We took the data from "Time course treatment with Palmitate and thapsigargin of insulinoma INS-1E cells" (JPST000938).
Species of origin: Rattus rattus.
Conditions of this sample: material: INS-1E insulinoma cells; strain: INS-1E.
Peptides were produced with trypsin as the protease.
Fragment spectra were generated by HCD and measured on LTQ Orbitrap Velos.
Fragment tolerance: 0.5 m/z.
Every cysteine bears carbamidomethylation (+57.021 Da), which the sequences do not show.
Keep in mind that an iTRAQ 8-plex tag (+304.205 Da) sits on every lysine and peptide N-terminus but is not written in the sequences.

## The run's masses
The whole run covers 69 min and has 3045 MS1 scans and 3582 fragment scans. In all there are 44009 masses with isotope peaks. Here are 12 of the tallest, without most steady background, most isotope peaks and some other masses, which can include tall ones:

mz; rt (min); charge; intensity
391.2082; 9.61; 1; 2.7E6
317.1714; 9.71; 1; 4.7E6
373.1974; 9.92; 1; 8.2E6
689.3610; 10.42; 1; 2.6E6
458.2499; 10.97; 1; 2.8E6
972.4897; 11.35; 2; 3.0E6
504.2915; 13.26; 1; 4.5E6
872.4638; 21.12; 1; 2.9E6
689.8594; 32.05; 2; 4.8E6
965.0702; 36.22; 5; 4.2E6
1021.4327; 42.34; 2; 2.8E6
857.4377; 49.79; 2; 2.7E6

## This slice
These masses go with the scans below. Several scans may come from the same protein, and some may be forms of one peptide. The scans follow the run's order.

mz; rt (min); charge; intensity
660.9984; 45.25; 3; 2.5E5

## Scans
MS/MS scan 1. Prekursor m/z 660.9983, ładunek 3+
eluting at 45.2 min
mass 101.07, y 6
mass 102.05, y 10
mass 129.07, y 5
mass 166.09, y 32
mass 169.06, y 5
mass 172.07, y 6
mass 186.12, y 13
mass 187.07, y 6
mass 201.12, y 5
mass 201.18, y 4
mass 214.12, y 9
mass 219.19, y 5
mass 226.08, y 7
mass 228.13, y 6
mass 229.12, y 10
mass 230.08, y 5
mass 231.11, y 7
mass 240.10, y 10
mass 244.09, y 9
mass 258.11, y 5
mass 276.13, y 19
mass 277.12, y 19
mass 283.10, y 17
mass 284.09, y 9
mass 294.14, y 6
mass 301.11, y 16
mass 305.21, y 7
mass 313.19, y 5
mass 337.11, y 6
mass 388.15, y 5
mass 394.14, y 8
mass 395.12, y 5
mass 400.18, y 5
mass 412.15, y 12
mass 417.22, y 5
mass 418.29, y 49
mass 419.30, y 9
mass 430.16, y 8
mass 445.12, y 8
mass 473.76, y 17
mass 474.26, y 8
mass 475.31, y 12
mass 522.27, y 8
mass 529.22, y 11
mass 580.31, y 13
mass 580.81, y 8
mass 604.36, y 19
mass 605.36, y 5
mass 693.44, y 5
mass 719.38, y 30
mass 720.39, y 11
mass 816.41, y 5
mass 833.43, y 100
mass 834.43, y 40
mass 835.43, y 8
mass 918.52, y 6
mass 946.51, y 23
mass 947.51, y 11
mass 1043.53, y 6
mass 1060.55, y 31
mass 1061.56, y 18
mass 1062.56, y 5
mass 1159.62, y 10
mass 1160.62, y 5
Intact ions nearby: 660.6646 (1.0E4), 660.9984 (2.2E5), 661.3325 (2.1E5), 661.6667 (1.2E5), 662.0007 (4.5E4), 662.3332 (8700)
Peak labels: -
Peptide call: unknown

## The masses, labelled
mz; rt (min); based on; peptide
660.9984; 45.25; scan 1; unassigned